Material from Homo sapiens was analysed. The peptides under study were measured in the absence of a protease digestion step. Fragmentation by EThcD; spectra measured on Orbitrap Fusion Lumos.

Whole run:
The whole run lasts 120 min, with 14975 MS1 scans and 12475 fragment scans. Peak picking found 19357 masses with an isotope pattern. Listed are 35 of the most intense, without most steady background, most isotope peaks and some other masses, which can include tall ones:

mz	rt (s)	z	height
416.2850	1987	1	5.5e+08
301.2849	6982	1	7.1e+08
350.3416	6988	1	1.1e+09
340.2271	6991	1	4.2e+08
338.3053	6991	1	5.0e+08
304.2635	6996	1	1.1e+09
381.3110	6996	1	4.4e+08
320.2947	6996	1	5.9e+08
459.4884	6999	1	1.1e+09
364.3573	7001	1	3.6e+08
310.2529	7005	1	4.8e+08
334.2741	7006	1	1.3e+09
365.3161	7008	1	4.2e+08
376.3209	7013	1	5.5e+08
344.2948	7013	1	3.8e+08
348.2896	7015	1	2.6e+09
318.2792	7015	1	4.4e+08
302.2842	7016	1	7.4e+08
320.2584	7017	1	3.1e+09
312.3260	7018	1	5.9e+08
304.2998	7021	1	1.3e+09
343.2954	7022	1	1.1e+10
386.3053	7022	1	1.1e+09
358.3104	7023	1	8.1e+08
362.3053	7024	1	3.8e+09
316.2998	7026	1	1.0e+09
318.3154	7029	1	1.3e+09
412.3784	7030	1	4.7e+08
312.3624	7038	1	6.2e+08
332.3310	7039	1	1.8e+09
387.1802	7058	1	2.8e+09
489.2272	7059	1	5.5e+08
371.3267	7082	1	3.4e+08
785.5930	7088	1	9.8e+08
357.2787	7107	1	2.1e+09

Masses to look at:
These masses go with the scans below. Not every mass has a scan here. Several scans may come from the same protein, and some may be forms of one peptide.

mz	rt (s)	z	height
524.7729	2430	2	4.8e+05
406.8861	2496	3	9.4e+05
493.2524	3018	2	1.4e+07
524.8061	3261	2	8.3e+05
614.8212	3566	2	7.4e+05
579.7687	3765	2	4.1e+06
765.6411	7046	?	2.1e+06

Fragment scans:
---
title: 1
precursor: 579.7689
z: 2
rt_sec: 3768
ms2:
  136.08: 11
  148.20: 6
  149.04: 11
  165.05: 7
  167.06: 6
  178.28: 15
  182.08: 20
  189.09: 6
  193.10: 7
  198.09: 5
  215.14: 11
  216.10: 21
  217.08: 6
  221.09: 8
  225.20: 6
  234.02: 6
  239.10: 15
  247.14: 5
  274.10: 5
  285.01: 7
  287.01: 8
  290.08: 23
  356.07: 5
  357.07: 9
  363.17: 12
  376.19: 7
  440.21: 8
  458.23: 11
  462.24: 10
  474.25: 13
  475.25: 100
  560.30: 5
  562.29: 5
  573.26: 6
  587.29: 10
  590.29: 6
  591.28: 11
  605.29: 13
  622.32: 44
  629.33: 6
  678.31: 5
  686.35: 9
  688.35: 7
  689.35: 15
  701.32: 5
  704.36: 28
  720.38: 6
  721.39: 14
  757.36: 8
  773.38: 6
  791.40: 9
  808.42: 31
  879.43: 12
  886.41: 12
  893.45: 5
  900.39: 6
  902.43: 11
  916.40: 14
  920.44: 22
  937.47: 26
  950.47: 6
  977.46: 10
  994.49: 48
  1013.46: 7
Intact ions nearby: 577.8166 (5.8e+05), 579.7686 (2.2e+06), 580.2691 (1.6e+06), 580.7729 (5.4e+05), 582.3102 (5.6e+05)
Matched peaks:
| m/z | ion |
|---|---|
| 182.08 | y1 |
| 239.10 | y2 |
| 701.32 | y6 |
| 916.40 | y8 |
| 900.39 | z8 |
| 1013.46 | z9 |
| 458.23 | b4 |
| 605.29 | b5 |
| 704.36 | b6 |
| 791.40 | b7 |
| 920.44 | b8 |
| 977.46 | b9 |
| 475.25 | c4 |
| 622.32 | c5 |
| 721.39 | c6 |
| 808.42 | c7 |
| 937.47 | c8 |
| 994.49 | c9 |
| 440.21 | b4-18 |
| 587.29 | b5-18 |
| 686.35 | b6-18 |
| 773.38 | b7-18 |
| 902.43 | b8-18 |
| 720.38 | c6-1 |
| 215.14 | a2 |
| 189.09 | internal SE-28 |
| 198.09 | internal SQ-18 |
| 216.10 | internal SQ |
| 217.08 | internal SE |
| 247.14 | internal FV |
| 274.10 | internal SEG |
| 363.17 | internal SQF |
| 462.24 | internal SQFV |
| 136.08 | immonium Y |
Best candidate: EISQFVSEGY (0.99)

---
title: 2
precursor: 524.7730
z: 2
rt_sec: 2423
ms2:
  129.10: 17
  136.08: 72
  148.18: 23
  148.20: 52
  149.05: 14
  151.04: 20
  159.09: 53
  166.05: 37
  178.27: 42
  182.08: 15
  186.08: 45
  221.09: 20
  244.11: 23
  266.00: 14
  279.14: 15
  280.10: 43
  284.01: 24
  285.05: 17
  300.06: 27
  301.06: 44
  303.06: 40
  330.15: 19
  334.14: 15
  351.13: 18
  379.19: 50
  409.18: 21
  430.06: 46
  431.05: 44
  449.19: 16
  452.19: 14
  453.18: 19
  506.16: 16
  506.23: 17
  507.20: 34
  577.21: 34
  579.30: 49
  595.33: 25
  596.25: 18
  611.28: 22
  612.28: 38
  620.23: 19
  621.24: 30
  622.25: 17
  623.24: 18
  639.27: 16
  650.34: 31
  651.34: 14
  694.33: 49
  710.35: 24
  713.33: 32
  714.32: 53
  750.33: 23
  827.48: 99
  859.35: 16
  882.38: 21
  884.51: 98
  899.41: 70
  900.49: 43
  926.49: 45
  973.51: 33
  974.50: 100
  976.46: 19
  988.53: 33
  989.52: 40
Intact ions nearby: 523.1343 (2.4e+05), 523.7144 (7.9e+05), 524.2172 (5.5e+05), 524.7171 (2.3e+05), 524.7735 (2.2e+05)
Matched peaks:
| m/z | ion |
|---|---|
| 182.08 | y1 |
| 595.33 | y5 |
| 710.35 | y6 |
| 379.19 | z3 |
| 579.30 | z5 |
| 694.33 | z6 |
| 827.48 | c7 |
| 884.51 | c8 |
| 221.09 | y2-18 |
| 136.08 | immonium Y |
Best candidate: QPIDSIRGY (0.98)

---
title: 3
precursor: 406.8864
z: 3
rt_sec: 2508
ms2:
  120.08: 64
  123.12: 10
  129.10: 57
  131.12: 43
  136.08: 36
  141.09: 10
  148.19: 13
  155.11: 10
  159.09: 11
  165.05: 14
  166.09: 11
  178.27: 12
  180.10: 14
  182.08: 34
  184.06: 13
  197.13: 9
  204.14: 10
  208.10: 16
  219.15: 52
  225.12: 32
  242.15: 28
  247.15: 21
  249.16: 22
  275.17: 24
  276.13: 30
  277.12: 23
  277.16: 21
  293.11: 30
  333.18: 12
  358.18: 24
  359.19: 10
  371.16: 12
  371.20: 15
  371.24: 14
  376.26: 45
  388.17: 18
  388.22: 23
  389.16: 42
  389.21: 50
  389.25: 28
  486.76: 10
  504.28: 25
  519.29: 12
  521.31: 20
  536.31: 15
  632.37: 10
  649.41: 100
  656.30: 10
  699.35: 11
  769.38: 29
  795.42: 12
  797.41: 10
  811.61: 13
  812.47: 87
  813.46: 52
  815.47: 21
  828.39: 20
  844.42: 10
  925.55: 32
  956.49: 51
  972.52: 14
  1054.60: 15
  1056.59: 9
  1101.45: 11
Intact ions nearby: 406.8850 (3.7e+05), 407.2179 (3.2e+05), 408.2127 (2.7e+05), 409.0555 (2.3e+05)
Matched peaks:
| m/z | ion |
|---|---|
| 182.08 | y1 |
| 844.42 | y6 |
| 972.52 | y7 |
| 486.76 | y7^2 |
| 699.35 | z5 |
| 828.39 | z6 |
| 956.49 | z7 |
| 247.15 | b2 |
| 504.28 | b4 |
| 632.37 | b5 |
| 519.29 | b8^2 |
| 521.31 | c4 |
| 649.41 | c5 |
| 812.47 | c6 |
| 925.55 | c7 |
| 1054.60 | c8 |
| 293.11 | y2-18 |
| 219.15 | a2 |
| 249.16 | internal YL-28 |
| 277.16 | internal YL |
| 120.08 | immonium F |
| 136.08 | immonium Y |
Best candidate: FVKEKYLEY (0.99)

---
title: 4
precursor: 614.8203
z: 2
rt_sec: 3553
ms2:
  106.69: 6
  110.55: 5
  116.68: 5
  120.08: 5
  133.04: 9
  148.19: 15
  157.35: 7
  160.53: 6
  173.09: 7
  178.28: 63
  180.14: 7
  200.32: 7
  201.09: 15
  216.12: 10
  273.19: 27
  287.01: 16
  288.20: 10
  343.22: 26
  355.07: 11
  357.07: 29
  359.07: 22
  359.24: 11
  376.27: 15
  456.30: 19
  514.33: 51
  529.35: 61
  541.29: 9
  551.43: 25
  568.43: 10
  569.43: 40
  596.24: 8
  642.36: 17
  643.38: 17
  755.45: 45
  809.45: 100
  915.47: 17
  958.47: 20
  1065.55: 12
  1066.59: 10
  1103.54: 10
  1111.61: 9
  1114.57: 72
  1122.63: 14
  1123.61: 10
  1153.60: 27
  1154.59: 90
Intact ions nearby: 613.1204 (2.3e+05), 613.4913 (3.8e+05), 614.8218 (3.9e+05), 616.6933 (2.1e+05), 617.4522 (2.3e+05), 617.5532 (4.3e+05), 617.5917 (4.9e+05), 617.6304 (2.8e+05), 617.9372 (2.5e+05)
Matched peaks:
| m/z | ion |
|---|---|
| 288.20 | y2 |
| 359.24 | y3 |
| 529.35 | y5 |
| 755.45 | y7 |
| 915.47 | y8 |
| 343.22 | z3 |
| 456.30 | z4 |
| 642.36 | z6 |
| 201.09 | b2 |
| 958.47 | c9 |
| 1114.57 | c10 |
| 541.29 | y10-18^2 |
| 273.19 | z2+1 |
| 514.33 | z5+1 |
| 643.38 | z6+1 |
| 173.09 | a2 |
| 133.04 | immonium C(cam) |
Best candidate: EAIC[Carbamidomethyl]PEGIARL (0.99)

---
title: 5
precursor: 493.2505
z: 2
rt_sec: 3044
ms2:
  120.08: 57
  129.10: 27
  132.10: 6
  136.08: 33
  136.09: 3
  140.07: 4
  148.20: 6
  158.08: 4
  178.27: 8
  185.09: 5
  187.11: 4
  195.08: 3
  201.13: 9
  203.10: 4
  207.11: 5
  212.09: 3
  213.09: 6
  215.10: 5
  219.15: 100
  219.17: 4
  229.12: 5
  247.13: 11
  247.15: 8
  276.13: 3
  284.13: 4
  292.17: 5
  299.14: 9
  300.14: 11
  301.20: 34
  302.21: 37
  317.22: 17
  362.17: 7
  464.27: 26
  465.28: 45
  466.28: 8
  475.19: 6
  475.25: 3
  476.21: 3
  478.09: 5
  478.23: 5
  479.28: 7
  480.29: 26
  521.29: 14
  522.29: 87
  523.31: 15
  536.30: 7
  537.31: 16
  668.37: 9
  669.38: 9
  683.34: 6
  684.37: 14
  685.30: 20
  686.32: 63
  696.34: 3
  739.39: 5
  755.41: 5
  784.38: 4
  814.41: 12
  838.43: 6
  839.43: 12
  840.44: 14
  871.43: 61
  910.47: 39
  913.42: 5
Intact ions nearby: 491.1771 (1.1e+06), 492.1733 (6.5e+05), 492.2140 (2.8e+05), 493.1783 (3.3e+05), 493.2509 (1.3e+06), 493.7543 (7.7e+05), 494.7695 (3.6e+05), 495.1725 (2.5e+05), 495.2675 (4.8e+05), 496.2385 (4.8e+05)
Matched peaks:
| m/z | ion |
|---|---|
| 132.10 | y1 |
| 317.22 | y3 |
| 480.29 | y4 |
| 537.31 | y5 |
| 684.37 | y6 |
| 755.41 | y7 |
| 301.20 | z3 |
| 464.27 | z4 |
| 521.29 | z5 |
| 739.39 | z7 |
| 840.44 | z8 |
| 686.32 | c6 |
| 814.41 | c7 |
| 871.43 | c8 |
| 839.43 | y8-17 |
| 302.21 | z3+1 |
| 522.29 | z5+1 |
| 213.09 | b2-18 |
| 284.13 | b3-18 |
| 203.10 | a2 |
| 276.13 | internal AFG |
| 292.17 | internal YK |
| 120.08 | immonium F |
| 136.08 | immonium Y |
Best candidate: ETAFGYKGL (0.99)

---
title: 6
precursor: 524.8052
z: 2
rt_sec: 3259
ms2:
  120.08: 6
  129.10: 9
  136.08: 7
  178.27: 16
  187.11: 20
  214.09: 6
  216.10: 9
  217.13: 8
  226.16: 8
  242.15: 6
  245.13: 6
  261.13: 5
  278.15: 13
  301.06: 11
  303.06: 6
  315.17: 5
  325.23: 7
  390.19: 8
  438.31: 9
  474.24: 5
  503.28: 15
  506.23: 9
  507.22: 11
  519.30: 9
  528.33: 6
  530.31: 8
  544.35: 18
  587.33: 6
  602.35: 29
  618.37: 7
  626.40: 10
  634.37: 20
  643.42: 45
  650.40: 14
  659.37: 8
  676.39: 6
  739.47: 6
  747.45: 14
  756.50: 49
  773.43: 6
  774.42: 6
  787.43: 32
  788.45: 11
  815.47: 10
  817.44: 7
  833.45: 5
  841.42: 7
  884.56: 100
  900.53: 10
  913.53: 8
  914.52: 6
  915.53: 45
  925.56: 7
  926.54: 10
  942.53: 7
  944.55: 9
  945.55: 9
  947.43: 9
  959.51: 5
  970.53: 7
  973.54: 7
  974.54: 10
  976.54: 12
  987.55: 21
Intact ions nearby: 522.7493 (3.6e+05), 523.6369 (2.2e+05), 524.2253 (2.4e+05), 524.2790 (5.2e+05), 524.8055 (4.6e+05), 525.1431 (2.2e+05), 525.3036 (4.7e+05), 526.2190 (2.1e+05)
Matched peaks:
| m/z | ion |
|---|---|
| 650.40 | y5 |
| 747.45 | y6 |
| 634.37 | z5 |
| 945.55 | z8 |
| 626.40 | b6 |
| 739.47 | b7 |
| 544.35 | c5 |
| 643.42 | c6 |
| 756.50 | c7 |
| 884.56 | c8 |
| 944.55 | y8-17 |
| 325.23 | internal PKV |
| 438.31 | internal IPKV |
| 136.08 | immonium Y |
Best candidate: STIPKVLQY (0.99)

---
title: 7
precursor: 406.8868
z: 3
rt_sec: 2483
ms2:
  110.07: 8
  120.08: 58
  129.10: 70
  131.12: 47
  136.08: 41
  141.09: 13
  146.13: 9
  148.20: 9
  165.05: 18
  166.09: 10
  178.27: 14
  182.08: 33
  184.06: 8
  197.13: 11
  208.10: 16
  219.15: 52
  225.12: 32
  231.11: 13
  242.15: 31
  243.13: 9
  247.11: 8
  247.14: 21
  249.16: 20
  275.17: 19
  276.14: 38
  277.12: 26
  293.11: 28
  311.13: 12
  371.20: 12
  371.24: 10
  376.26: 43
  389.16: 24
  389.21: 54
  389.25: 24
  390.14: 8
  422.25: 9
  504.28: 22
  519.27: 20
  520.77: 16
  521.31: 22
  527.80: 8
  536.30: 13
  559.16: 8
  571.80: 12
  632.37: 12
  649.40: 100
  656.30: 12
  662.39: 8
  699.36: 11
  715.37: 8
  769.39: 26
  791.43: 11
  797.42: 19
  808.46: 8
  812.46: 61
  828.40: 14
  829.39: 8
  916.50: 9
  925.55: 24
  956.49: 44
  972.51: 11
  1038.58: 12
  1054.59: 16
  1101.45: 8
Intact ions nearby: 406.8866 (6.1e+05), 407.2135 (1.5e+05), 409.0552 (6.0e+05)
Same precursor as scan 3 and at about the same time. Shared peaks include that scan's c6, c7, c8, y1, y7, z5, z6 and z7.
Matched peaks:
| m/z | ion |
|---|---|
| 182.08 | y1 |
| 311.13 | y2 |
| 715.37 | y5 |
| 972.51 | y7 |
| 699.36 | z5 |
| 828.40 | z6 |
| 956.49 | z7 |
| 247.14 | b2 |
| 504.28 | b4 |
| 632.37 | b5 |
| 521.31 | c4 |
| 649.40 | c5 |
| 812.46 | c6 |
| 925.55 | c7 |
| 1054.59 | c8 |
| 527.80 | c8^2 |
| 293.11 | y2-18 |
| 219.15 | a2 |
| 225.12 | internal LE-18 |
| 243.13 | internal LE |
| 120.08 | immonium F |
| 136.08 | immonium Y |
Best candidate: FVKEKYLEY (0.90)

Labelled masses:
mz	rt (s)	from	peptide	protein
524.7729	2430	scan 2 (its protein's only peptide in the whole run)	QPIDSIRGY	ANO10 (rests on one peptide)
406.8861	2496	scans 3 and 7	FVKEKYLEY	MAGEB16
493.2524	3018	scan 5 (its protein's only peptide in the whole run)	ETAFGYKGL	HAT1 (rests on one peptide)
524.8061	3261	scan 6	STIPKVLQY	MTOR
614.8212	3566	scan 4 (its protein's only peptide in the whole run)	EAIC[Carbamidomethyl]PEGIARL	SP1 (rests on one peptide)
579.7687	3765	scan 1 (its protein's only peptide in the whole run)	EISQFVSEGY	SWI5 (rests on one peptide)
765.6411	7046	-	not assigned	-